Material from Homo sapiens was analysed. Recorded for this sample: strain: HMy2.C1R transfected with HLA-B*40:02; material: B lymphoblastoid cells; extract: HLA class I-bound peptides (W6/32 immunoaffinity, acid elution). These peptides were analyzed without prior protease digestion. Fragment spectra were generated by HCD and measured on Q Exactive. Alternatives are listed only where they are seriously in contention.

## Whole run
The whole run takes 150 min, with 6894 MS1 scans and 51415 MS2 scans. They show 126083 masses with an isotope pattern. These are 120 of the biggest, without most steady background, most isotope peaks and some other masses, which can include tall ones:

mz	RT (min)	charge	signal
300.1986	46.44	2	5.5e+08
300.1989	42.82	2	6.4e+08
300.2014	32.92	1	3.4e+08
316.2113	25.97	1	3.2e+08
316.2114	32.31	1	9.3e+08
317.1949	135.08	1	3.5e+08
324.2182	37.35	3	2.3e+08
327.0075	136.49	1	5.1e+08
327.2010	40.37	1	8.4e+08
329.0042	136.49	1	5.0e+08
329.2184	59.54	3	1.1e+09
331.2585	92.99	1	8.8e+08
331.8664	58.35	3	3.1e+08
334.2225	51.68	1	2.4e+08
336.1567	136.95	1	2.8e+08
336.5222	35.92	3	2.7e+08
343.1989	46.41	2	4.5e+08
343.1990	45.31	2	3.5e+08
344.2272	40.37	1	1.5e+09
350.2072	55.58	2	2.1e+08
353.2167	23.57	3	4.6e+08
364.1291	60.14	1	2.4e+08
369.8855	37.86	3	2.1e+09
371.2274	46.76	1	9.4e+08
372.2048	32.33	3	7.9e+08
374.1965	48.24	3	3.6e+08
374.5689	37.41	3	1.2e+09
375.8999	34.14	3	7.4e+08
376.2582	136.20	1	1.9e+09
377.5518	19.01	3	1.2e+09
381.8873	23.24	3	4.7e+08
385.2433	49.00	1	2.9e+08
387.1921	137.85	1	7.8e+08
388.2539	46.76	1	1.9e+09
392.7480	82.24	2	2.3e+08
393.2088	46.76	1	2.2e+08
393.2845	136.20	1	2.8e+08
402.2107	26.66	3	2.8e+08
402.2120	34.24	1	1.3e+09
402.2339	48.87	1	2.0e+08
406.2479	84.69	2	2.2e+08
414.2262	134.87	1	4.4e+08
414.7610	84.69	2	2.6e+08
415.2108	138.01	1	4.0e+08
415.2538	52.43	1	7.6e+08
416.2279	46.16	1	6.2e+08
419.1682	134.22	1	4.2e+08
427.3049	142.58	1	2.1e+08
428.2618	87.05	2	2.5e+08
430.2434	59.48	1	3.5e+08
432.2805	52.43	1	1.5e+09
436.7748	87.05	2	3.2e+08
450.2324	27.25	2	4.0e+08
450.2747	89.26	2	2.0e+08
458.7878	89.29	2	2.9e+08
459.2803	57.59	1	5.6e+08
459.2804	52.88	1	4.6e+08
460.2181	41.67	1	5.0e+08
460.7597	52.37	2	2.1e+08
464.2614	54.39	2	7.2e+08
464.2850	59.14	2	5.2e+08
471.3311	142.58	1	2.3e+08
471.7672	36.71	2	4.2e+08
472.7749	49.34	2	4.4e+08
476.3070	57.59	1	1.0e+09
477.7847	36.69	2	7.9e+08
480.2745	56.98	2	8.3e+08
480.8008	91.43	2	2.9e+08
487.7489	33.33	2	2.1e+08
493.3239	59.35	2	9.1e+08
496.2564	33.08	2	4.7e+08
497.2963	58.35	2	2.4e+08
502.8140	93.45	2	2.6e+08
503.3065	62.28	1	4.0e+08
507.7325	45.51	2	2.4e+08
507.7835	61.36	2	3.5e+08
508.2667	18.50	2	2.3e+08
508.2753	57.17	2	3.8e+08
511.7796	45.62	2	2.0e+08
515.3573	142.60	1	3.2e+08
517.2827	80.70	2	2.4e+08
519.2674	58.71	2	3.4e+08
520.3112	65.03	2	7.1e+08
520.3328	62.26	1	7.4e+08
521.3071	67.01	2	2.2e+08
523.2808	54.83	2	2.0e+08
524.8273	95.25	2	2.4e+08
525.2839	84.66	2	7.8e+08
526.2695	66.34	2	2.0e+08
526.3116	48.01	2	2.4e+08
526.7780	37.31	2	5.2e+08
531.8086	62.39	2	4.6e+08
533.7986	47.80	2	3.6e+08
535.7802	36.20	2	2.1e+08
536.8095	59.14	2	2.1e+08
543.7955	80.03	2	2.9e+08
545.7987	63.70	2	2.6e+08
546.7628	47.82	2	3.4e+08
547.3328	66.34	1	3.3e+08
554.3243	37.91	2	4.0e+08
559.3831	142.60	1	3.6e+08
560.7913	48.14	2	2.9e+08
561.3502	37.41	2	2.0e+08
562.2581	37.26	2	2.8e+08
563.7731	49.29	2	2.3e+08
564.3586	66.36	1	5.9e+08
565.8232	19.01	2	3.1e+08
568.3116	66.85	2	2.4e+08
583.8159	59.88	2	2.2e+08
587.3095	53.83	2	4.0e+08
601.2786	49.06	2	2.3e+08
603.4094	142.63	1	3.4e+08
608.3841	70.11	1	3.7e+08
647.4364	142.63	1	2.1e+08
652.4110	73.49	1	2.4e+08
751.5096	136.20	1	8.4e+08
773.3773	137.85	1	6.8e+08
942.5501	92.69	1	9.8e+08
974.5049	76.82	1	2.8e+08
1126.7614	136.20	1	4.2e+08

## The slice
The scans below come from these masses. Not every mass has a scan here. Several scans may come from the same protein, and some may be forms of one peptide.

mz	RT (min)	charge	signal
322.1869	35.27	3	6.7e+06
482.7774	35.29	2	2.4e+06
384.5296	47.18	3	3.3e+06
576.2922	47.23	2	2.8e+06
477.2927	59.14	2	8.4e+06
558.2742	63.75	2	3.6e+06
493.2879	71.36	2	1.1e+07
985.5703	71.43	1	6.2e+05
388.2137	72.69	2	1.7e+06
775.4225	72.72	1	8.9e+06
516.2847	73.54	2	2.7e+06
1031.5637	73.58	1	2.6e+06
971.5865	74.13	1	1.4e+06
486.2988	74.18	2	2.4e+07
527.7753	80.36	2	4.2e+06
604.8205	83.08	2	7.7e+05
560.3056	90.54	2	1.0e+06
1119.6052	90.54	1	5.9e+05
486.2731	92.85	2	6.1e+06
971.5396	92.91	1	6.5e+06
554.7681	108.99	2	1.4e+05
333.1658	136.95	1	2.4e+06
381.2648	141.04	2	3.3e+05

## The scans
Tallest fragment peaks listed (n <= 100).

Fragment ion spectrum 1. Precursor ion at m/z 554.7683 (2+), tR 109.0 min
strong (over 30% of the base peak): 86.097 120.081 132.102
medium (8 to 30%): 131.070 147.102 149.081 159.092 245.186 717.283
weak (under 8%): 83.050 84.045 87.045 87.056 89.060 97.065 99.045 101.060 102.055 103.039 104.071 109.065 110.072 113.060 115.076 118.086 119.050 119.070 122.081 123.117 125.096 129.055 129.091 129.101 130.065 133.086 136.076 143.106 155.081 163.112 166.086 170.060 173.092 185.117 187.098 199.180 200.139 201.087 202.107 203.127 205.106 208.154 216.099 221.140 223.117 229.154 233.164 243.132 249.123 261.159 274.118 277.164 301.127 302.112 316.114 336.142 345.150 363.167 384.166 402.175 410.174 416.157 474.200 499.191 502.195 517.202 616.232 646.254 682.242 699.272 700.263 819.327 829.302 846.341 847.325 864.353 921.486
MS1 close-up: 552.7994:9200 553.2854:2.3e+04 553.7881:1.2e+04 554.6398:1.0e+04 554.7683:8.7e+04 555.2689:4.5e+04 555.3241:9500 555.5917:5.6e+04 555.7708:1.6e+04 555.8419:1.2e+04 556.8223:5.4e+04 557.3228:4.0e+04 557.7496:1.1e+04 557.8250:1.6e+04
Candidate sequences: {"AEDWNTFLL": "99%"}
Matched peaks:
86.097  imm. L/I
120.081  imm. F
132.102  y(1)
245.186  y(2)
159.092  imm. W
717.283  b(6)
847.325  b(7)-NH3
699.272  b(6)-H2O
173.092  a(2)
201.087  b(2)
846.341  b(7)-H2O
864.353  b(7)
316.114  b(3)
261.159  int FL
216.099  int NT
700.263  b(6)-NH3
302.112  int DW
233.164  int FL-CO
102.055  imm. E
616.232  b(5)
402.175  int WNT
249.123  int TF
84.045  imm. E-H2O
517.202  int DWNT
274.118  int DW-CO
502.195  b(4)
363.167  int NTF
474.200  a(4)
301.127  int WN
87.056  imm. N
416.157  int DWN
384.166  int WNT-H2O

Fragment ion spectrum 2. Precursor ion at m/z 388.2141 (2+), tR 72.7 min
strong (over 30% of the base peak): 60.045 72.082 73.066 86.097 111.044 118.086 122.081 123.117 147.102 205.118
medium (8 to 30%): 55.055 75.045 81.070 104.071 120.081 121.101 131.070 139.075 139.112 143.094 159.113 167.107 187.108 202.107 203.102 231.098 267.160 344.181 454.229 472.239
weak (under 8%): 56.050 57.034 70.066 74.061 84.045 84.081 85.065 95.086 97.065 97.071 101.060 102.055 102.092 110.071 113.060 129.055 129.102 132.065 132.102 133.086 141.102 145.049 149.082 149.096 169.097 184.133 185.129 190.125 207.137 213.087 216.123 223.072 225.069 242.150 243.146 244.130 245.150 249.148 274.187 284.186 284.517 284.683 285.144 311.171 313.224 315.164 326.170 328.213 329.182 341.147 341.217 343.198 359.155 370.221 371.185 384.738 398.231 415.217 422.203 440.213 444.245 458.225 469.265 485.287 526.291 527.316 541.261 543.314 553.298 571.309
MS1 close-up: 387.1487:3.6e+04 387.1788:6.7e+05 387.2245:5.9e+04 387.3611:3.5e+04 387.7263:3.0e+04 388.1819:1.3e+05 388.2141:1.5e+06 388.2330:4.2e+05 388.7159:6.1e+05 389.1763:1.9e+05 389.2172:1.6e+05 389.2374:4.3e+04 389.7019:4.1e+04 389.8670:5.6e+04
Candidate sequences: {"TEIAGVSV": "95%"}
Matched peaks:
72.082  imm. V
118.086  y(1)
205.118  y(2)
60.045  imm. S
86.097  imm. L/I
231.098  b(2)
203.102  a(2)
187.108  y(2)-H2O
344.181  b(3)
472.239  b(5)
454.229  b(5)-H2O
74.061  a(1)
444.245  a(5)
543.314  a(6)
242.150  int IAG
553.298  b(6)-H2O
571.309  b(6)
315.164  int AGVS
415.217  b(4)
84.045  imm. E-H2O
244.130  int GVS
326.170  b(3)-H2O
102.055  imm. E
341.217  int IAGV
343.198  y(4)-H2O
527.316  y(6)-H2O
213.087  b(2)-H2O

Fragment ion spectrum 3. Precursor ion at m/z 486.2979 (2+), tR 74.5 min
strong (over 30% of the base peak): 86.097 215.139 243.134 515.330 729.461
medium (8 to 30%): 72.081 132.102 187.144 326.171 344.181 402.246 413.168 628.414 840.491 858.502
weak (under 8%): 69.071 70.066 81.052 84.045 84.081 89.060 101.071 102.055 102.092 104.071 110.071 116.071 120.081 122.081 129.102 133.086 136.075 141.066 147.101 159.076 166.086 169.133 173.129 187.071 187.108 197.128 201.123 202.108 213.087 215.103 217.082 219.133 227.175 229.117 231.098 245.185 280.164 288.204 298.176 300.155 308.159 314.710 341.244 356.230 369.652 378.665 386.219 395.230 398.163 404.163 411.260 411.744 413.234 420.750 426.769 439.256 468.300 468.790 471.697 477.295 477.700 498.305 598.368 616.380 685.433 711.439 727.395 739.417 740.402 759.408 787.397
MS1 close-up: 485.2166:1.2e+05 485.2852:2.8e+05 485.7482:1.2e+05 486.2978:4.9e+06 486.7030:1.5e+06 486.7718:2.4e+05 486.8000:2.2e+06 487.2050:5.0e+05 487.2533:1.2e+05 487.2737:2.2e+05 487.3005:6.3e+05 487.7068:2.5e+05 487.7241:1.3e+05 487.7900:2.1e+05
Candidate sequences: {"LETIINRL": "95%"}
Matched peaks:
86.097  imm. L/I
729.461  y(6)
215.139  a(2)
515.330  y(4)
243.134  b(2)
628.414  y(5)
402.246  y(3)
858.502  y(7)
132.102  y(1)
840.491  b(7)
344.181  b(3)
326.171  b(3)-H2O
102.055  imm. E
84.045  imm. E-H2O
477.295  precursor-H2O^2
439.256  b(4)-H2O
411.744  b(7)-H2O^2
356.230  y(6)-H2O^2
213.087  int ET-H2O
231.098  int ET
420.750  b(7)^2
288.204  y(2)
227.175  int II
314.710  y(5)^2
498.305  y(4)-NH3

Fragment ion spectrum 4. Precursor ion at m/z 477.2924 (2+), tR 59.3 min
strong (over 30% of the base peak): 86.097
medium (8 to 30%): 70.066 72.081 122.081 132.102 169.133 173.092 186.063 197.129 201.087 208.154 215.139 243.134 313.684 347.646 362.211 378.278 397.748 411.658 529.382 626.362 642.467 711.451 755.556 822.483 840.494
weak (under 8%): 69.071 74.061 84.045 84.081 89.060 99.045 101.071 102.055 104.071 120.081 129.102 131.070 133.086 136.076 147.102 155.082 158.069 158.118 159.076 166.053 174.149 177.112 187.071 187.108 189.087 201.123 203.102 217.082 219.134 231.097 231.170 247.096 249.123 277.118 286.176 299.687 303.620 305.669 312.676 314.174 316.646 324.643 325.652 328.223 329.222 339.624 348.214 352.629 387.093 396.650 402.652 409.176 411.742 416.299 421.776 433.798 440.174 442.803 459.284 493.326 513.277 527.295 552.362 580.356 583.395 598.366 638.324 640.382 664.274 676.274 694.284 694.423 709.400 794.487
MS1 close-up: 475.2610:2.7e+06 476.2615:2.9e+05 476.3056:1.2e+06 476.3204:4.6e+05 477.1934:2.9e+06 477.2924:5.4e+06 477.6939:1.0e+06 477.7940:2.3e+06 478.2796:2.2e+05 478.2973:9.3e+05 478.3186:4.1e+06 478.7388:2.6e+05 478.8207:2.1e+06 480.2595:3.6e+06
Candidate sequences: {"IEQRVPVL": "99%"}
Matched peaks:
86.097  imm. L/I
70.066  imm. P
132.102  y(1)
711.451  y(6)
626.362  b(5)
362.211  b(6)^2
215.139  a(2)
72.081  imm. V
840.494  y(7)
822.483  b(7)
243.134  b(2)
197.129  int VP
169.133  int VP-CO
313.684  b(5)^2
527.295  b(4)
328.223  y(3)
102.055  imm. E
84.045  imm. E-H2O
598.366  a(5)
794.487  a(7)
583.395  y(5)
101.071  imm. Q
411.742  b(7)^2
513.277  int EQRV
694.423  y(6)-NH3
231.170  y(2)

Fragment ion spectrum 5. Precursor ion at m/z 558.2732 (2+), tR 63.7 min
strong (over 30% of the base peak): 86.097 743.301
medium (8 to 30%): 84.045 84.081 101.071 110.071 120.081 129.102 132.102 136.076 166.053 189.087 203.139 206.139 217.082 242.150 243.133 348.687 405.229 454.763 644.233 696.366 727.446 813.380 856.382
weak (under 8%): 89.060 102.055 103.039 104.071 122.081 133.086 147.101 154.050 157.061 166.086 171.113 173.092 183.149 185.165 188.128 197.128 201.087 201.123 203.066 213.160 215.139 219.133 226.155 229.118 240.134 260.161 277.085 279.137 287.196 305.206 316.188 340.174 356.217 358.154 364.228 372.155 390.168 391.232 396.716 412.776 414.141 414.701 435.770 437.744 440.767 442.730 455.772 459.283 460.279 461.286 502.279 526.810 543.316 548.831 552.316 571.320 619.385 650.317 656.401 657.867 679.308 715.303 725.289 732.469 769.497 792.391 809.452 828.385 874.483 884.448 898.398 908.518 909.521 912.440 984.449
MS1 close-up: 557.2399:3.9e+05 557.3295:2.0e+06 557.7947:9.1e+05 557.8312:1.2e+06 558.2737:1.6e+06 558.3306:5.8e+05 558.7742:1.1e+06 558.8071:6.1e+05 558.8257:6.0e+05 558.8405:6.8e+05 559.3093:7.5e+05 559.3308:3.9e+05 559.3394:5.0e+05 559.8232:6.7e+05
Candidate sequences: {"M[+15.9949]EHTEVLQL": "99%"}
Matched peaks:
86.097  imm. L/I
743.301  b(6)
132.102  y(1)
243.133  y(2)-NH3
242.150  y(2)-H2O
101.071  imm. Q
856.382  b(7)
110.071  imm. H
84.045  imm. E-H2O
644.233  b(5)
260.161  y(2)
102.055  imm. E
372.155  b(6)^2
679.308  b(6)-CH4SO
984.449  b(8)
414.141  b(3)
792.391  b(7)-CH4SO
277.085  b(2)
725.289  b(6)-H2O
356.217  y(3)-NH3

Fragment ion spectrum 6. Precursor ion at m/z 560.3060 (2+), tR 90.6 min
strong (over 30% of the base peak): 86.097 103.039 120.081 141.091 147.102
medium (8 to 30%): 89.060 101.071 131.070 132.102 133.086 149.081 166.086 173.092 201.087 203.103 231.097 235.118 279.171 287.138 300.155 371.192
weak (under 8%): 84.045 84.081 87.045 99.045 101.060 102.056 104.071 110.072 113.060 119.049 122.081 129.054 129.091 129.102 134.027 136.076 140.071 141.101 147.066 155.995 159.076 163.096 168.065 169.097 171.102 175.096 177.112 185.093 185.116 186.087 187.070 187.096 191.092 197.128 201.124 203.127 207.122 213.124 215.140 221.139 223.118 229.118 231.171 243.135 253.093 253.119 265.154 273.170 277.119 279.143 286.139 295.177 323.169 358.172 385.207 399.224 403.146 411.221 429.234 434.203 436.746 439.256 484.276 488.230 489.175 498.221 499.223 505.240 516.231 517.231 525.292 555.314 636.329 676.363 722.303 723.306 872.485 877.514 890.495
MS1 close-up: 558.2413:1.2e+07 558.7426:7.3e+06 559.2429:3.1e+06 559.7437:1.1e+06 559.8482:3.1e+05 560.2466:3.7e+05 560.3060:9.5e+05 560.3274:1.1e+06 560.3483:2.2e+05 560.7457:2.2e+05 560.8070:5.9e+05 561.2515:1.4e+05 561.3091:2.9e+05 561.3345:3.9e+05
Candidate sequences: {"AEVALATGQFL": "99%"}
Matched peaks:
86.097  imm. L/I
120.081  imm. F
132.102  y(1)
201.087  b(2)
279.171  y(2)
300.155  b(3)
371.192  b(4)
101.071  imm. Q
287.138  int TGQ
173.092  a(2)
84.045  imm. E-H2O
484.276  b(5)
102.056  imm. E
434.203  int TGQF
358.172  int ATGQ
555.314  b(6)
636.329  y(6)

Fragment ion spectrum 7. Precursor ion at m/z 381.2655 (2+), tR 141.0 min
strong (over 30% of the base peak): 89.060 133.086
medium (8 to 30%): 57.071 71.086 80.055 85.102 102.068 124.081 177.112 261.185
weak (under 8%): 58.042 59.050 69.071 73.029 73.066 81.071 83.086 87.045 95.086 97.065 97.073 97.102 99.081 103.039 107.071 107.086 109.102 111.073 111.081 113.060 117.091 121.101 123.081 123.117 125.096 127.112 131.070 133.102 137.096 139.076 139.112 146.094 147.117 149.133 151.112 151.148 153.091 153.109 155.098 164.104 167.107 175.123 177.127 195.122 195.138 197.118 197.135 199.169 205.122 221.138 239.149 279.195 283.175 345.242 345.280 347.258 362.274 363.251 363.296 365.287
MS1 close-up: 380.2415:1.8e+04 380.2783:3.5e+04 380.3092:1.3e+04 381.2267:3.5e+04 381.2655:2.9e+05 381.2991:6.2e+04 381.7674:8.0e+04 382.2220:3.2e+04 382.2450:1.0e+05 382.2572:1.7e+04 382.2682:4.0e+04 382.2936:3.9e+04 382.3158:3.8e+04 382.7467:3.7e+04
Candidate sequences: not identified

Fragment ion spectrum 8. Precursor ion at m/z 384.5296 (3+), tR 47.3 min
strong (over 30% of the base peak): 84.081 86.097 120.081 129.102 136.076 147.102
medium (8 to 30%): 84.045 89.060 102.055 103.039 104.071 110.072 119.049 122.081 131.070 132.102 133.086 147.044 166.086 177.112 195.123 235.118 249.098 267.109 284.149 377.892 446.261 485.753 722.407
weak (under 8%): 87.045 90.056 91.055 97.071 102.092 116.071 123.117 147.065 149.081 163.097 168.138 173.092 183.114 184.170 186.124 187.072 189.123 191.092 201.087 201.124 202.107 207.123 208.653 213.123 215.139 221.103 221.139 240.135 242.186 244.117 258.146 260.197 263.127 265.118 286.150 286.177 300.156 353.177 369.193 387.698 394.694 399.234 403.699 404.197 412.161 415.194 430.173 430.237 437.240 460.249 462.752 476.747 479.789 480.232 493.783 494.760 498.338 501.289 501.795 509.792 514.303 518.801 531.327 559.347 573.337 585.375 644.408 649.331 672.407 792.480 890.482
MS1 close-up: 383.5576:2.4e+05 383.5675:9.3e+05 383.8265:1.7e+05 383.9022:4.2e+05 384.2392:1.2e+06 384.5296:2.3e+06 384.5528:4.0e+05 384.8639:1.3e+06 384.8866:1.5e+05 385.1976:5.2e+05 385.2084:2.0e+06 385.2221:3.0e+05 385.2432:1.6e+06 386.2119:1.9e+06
Candidate sequences: {"YEHYIKEGL": "99%"}
Matched peaks:
86.097  imm. L/I
136.076  imm. Y
84.081  imm. K-NH3
132.102  y(1)
110.072  imm. H
485.753  y(8)-H2O^2
446.261  y(4)
84.045  imm. E-H2O
102.055  imm. E
722.407  y(6)
494.760  y(8)^2
430.173  b(3)
412.161  b(3)-H2O
430.237  y(7)^2
559.347  y(5)
189.123  y(2)
265.118  a(2)
300.156  y(3)-H2O

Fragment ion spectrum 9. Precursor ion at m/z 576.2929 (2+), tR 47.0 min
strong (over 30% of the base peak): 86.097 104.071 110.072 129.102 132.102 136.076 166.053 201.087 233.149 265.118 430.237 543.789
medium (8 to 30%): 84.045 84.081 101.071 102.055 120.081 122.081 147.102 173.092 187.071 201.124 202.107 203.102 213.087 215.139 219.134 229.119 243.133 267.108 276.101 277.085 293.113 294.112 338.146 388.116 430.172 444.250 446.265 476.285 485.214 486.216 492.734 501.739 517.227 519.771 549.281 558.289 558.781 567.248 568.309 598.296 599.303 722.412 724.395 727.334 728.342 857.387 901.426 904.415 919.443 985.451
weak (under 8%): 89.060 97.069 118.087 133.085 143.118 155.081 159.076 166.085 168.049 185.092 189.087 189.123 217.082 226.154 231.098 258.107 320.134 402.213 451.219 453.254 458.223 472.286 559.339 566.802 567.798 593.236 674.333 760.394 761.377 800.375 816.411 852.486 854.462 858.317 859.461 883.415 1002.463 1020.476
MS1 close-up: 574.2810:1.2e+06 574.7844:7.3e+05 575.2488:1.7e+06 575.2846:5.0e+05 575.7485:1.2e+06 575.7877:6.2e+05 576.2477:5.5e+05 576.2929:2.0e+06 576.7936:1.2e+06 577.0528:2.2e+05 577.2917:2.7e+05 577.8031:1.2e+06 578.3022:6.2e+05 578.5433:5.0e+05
The same neutral mass as scan 8, in a different charge state and at about the same time. Shared peaks include that scan's b(3), y(1), y(2), y(4), y(5), y(6) and y(7)^2.
Candidate sequences: {"YEHYIKEGL": "98%"}
Matched peaks:
86.097  imm. L/I
136.076  imm. Y
430.237  y(7)^2
132.102  y(1)
110.072  imm. H
265.118  a(2)
102.055  imm. E
84.081  imm. K-NH3
84.045  imm. E-H2O
501.739  b(8)-H2O^2
430.172  b(3)
293.113  b(2)
722.412  y(6)
446.265  y(4)
859.461  y(7)
1020.476  b(8)
559.339  y(5)
593.236  b(4)
1002.463  b(8)-H2O
189.123  y(2)
816.411  b(6)-H2O

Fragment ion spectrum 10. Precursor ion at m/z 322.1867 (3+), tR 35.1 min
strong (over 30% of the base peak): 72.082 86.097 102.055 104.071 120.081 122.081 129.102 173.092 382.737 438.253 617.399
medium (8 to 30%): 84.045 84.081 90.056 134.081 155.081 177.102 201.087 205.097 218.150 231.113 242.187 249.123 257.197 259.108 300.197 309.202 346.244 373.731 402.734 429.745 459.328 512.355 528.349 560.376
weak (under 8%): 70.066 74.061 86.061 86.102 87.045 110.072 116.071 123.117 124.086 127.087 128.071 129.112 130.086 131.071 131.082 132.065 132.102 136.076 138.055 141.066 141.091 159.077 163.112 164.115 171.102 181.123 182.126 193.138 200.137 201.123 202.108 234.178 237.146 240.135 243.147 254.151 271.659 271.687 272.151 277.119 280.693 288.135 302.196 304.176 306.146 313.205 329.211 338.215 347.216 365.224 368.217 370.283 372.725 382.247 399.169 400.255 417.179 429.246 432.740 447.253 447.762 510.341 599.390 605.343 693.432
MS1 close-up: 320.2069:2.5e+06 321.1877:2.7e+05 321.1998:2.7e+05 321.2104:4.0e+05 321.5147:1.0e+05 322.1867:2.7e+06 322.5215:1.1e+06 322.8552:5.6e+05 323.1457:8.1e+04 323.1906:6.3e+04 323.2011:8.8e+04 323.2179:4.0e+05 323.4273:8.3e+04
Candidate sequences: {"AEFGTLKKA": "99%"}
Matched peaks:
120.081  imm. F
173.092  a(2)
382.737  y(7)^2
86.097  imm. L/I
102.055  imm. E
438.253  b(8)^2
617.399  y(6)
201.087  b(2)
84.081  imm. K-NH3
249.123  int EF-CO
218.150  y(2)
373.731  y(7)-H2O^2
309.202  y(6)^2
346.244  y(3)
205.097  int FG
90.056  y(1)
84.045  imm. E-H2O
560.376  y(5)
242.187  int LK
259.108  int EF-H2O
257.197  int KK
459.328  y(4)
177.102  int FG-CO
300.197  y(6)-H2O^2
429.246  b(8)-H2O^2
280.693  y(5)^2
74.061  imm. T
599.390  y(6)-H2O
271.687  y(5)-H2O^2
131.082  int GT-CO
447.253  y(8)^2
201.123  y(2)-NH3
306.146  int FGT
159.077  int GT
288.135  int FGT-H2O
370.283  int LKK
277.119  int EF
400.255  int GTLK
141.066  int GT-H2O

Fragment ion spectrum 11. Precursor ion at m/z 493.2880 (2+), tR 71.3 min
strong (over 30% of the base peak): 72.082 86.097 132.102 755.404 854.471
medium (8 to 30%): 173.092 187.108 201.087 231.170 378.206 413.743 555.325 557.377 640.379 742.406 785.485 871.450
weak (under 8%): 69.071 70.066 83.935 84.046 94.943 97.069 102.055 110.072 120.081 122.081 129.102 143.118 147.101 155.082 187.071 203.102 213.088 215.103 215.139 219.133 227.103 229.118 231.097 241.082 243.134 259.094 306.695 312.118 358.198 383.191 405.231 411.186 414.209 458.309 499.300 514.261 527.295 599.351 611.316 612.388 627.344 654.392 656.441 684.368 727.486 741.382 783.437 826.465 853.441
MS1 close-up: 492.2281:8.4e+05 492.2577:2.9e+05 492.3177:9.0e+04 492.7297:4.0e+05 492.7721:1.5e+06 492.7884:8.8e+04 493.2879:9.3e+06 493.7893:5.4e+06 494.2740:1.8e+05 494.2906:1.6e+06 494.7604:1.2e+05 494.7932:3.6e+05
Candidate sequences: {"AEGRIIDVI": "99%"}
Matched peaks:
755.404  b(7)
86.097  imm. L/I
72.082  imm. V
132.102  y(1)
854.471  b(8)
173.092  a(2)
640.379  b(6)
785.485  y(7)
231.170  y(2)
378.206  b(7)^2
187.108  int DV-CO
201.087  b(2)
215.103  int DV
102.055  imm. E
527.295  b(5)
84.046  imm. E-H2O
414.209  b(4)
229.118  int ID
187.071  int EG
499.300  a(5)

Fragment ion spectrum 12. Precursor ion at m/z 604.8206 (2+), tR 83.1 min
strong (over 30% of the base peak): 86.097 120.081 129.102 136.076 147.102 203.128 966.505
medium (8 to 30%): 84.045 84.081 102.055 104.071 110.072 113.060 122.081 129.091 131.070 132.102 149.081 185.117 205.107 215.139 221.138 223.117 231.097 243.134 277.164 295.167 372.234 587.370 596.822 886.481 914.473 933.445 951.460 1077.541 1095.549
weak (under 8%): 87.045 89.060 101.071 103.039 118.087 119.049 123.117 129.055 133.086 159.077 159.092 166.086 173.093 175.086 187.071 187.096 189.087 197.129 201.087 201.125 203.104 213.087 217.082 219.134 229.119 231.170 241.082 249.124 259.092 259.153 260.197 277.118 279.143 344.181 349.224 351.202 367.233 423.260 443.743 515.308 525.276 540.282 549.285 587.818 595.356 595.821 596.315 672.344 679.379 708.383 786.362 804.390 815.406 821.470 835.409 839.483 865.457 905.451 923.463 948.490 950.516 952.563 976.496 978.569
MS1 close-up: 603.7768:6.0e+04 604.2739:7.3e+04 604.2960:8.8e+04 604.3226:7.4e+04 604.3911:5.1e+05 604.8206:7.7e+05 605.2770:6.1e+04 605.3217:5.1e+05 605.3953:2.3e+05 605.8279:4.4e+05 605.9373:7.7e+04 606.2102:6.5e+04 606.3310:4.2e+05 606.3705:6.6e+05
Candidate sequences: {"IETWREVYL": "99%"}
Matched peaks:
86.097  imm. L/I
136.076  imm. Y
966.505  y(7)
215.139  a(2)
132.102  y(1)
243.134  b(2)
914.473  b(7)
295.167  y(2)
102.055  imm. E
1095.549  y(8)
1077.541  b(8)
84.045  imm. E-H2O
886.481  a(7)
815.406  b(6)
865.457  y(6)
159.092  imm. W
679.379  y(5)
948.490  y(7)-H2O
344.181  b(3)

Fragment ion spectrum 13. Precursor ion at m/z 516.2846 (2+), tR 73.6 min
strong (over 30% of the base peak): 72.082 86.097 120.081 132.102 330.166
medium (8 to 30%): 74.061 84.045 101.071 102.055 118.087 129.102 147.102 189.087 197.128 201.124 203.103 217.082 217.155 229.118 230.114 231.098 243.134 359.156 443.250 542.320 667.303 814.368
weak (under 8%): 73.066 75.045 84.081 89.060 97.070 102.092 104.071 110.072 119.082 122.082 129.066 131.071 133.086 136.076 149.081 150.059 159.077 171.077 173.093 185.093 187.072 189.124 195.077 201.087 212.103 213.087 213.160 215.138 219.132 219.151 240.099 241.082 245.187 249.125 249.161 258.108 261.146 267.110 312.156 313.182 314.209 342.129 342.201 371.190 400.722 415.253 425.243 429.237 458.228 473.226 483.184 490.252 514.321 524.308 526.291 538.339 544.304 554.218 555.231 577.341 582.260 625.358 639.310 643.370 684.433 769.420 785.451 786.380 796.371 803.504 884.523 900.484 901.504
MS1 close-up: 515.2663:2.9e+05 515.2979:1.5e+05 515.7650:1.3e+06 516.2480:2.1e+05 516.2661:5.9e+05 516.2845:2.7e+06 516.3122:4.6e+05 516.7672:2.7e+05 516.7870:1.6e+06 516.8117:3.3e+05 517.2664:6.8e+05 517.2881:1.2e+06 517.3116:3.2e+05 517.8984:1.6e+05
Candidate sequences: {"TEVLVTQEI": "99%"}
Matched peaks:
86.097  imm. L/I
72.082  imm. V
132.102  y(1)
330.166  b(3)
231.098  b(2)
243.134  y(2)-H2O
102.055  imm. E
443.250  b(4)
230.114  int TQ
203.103  a(2)
229.118  int EV
84.045  imm. E-H2O
201.124  int VT
101.071  imm. Q
359.156  int TQE
542.320  b(5)
74.061  a(1)
213.160  int VL
625.358  b(6)-H2O
258.108  int QE
490.252  y(4)
261.146  y(2)
524.308  b(5)-H2O
212.103  int TQ-H2O
342.201  int EVL
425.243  b(4)-H2O
415.253  a(4)
371.190  y(3)-H2O
213.087  b(2)-H2O
473.226  y(4)-NH3
514.321  a(5)
458.228  int VTQE
643.370  b(6)
314.209  int LVT
312.156  b(3)-H2O
240.099  int QE-H2O

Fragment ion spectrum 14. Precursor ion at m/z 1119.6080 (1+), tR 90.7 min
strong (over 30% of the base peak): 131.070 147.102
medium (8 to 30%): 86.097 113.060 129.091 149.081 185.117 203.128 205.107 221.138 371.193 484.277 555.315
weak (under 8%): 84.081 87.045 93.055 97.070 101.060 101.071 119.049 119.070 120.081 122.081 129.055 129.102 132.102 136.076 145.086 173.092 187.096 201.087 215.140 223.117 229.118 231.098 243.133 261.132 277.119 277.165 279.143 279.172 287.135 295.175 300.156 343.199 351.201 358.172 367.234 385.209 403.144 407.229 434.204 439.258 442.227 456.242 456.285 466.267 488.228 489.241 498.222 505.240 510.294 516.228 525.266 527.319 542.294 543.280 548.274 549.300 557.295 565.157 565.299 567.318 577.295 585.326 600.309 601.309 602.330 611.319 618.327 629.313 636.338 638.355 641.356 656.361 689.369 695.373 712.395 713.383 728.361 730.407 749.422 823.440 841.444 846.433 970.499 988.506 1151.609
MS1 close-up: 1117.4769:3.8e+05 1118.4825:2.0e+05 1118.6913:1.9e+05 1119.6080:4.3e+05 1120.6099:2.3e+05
Same neutral mass as scan 6, at another charge and at about the same time. The peaks in common include that scan's b(2), b(3), b(4), b(5), b(6), y(1), y(2) and y(6).
Candidate sequences: {"AEVALATGQFL": "99%"}
Matched peaks:
86.097  imm. L/I
371.193  b(4)
555.315  b(6)
484.277  b(5)
287.135  int TGQ
988.506  b(10)
565.299  y(5)
841.444  b(9)
300.156  b(3)
656.361  b(7)
120.081  imm. F
636.338  y(6)
695.373  b(8)-H2O
434.204  int TGQF
358.172  int ATGQ
618.327  y(6)-H2O
101.071  imm. Q
638.355  b(7)-H2O
527.319  a(6)
970.499  b(10)-H2O
823.440  b(9)-H2O
456.285  a(5)
713.383  b(8)
466.267  b(5)-H2O
132.102  y(1)
343.199  a(4)
548.274  y(5)-NH3
201.087  b(2)
279.172  y(2)
407.229  y(3)
173.092  a(2)
749.422  y(7)

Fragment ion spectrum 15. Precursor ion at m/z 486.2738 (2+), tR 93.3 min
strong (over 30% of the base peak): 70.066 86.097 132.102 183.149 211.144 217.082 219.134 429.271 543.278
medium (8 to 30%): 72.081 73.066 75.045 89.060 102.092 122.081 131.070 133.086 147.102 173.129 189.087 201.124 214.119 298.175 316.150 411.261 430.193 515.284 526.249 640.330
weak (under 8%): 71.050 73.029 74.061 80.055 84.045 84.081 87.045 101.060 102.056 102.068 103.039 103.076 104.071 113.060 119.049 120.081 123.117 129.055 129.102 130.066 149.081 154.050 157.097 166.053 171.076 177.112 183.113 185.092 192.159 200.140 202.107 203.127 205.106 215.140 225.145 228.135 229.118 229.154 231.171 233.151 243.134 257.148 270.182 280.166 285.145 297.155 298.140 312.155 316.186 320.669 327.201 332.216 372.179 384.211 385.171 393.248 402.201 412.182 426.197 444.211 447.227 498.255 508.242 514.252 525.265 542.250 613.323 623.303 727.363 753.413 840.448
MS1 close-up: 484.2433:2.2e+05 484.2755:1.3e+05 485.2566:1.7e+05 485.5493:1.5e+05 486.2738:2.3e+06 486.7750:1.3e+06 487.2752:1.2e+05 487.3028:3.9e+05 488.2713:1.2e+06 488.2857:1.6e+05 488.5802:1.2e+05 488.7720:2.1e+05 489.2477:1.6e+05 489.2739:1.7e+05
Candidate sequences: {"SEVNIPLSL": "99%"}
Matched peaks:
86.097  imm. L/I
219.134  y(2)
132.102  y(1)
429.271  y(4)
70.066  imm. P
217.082  b(2)
543.278  b(5)
211.144  int IP
183.149  int IP-CO
72.081  imm. V
430.193  b(4)
189.087  a(2)
298.175  int PLS
201.124  y(2)-H2O
411.261  y(4)-H2O
316.150  b(3)
214.119  int VN
526.249  b(5)-NH3
515.284  a(5)
640.330  b(6)
280.166  int PLS-H2O
228.135  int NI
327.201  int VNI
753.413  b(7)
200.140  int NI-CO
525.265  b(5)-H2O
412.182  b(4)-H2O
102.056  imm. E
623.303  b(6)-NH3
332.216  y(3)
229.118  int EV
840.448  b(8)
298.140  b(3)-H2O
84.045  imm. E-H2O
402.201  a(4)

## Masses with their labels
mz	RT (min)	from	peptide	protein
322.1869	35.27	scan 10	AEFGTLKKA	ALYREF
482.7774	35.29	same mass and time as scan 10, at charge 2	AEFGTLKKA	ALYREF
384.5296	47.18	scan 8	YEHYIKEGL	DDX20
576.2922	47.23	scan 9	YEHYIKEGL	DDX20
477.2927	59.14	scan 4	IEQRVPVL	DDX20
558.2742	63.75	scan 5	M[+15.9949]EHTEVLQL	MALT1
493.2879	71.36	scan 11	AEGRIIDVI	DPP8
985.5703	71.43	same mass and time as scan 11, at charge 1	AEGRIIDVI	DPP8
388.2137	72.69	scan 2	TEIAGVSV	XPO1
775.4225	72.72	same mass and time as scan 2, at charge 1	TEIAGVSV	XPO1
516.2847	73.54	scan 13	TEVLVTQEI	EHBP1L1
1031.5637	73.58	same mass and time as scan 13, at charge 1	TEVLVTQEI	EHBP1L1
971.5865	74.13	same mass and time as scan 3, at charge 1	LETIINRL	PRKAG1
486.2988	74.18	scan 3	LETIINRL	PRKAG1
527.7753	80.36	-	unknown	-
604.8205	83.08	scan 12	IETWREVYL	PRKAG1
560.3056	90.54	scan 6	AEVALATGQFL	TFDP2
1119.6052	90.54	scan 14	AEVALATGQFL	TFDP2
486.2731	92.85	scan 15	SEVNIPLSL	CNOT3
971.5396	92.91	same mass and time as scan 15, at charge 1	SEVNIPLSL	CNOT3
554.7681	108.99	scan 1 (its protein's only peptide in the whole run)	AEDWNTFLL	TMEM248 (rests on one peptide)
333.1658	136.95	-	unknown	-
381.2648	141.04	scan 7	unknown	-

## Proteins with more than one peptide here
- Scans 3 and 12: 2 peptides of 5'-AMP-activated protein kinase subunit gamma-1 (PRKAG1, P54619). These scans cover residues 114-122 and 285-292 of its 331 residues.
- Scans 4, 8 and 9: 2 peptides of Probable ATP-dependent RNA helicase DDX20 (DDX20, Q9UHI6). These scans cover residues 598-606 and 636-643 of its 824 residues.